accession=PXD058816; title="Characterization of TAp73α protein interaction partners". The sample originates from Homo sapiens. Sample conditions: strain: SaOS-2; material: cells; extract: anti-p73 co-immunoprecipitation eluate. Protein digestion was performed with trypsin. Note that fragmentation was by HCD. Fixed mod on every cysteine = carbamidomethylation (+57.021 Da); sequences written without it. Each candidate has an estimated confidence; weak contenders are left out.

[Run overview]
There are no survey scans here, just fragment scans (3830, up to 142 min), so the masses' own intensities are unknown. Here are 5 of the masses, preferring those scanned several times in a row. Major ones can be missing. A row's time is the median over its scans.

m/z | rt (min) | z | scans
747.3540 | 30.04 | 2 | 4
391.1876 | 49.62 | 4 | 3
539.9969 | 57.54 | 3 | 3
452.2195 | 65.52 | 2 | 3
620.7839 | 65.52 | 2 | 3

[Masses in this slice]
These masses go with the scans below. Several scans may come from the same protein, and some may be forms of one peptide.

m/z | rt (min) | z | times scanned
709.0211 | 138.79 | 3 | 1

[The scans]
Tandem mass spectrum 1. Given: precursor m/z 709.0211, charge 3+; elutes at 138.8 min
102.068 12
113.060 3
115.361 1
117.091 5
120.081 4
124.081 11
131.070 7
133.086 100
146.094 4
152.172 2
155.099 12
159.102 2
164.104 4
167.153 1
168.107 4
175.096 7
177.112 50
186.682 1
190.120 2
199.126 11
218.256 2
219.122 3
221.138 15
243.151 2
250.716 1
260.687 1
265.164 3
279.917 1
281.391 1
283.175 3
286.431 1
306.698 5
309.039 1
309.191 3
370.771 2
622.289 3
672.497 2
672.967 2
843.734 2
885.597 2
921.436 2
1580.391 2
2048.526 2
Marked peaks: 622.289 y5 | 309.191 b4-H2O
Candidates:
1. ALAAALATAQEYSEISMEQK (60%)
2. something else (40%)
Source protein: Selenocysteine insertion sequence-binding protein 2-like (SECISBP2L, Q93073), if the peptide is right

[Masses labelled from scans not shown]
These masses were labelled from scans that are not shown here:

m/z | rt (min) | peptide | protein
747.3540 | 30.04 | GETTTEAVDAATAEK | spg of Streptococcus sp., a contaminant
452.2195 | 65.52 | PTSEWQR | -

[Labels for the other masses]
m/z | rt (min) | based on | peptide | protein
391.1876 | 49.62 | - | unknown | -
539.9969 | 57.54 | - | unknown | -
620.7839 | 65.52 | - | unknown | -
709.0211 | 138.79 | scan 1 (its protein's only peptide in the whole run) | ALAAALATAQEYSEISMEQK (uncertain) | SECISBP2L, if the peptide is right (rests on one peptide)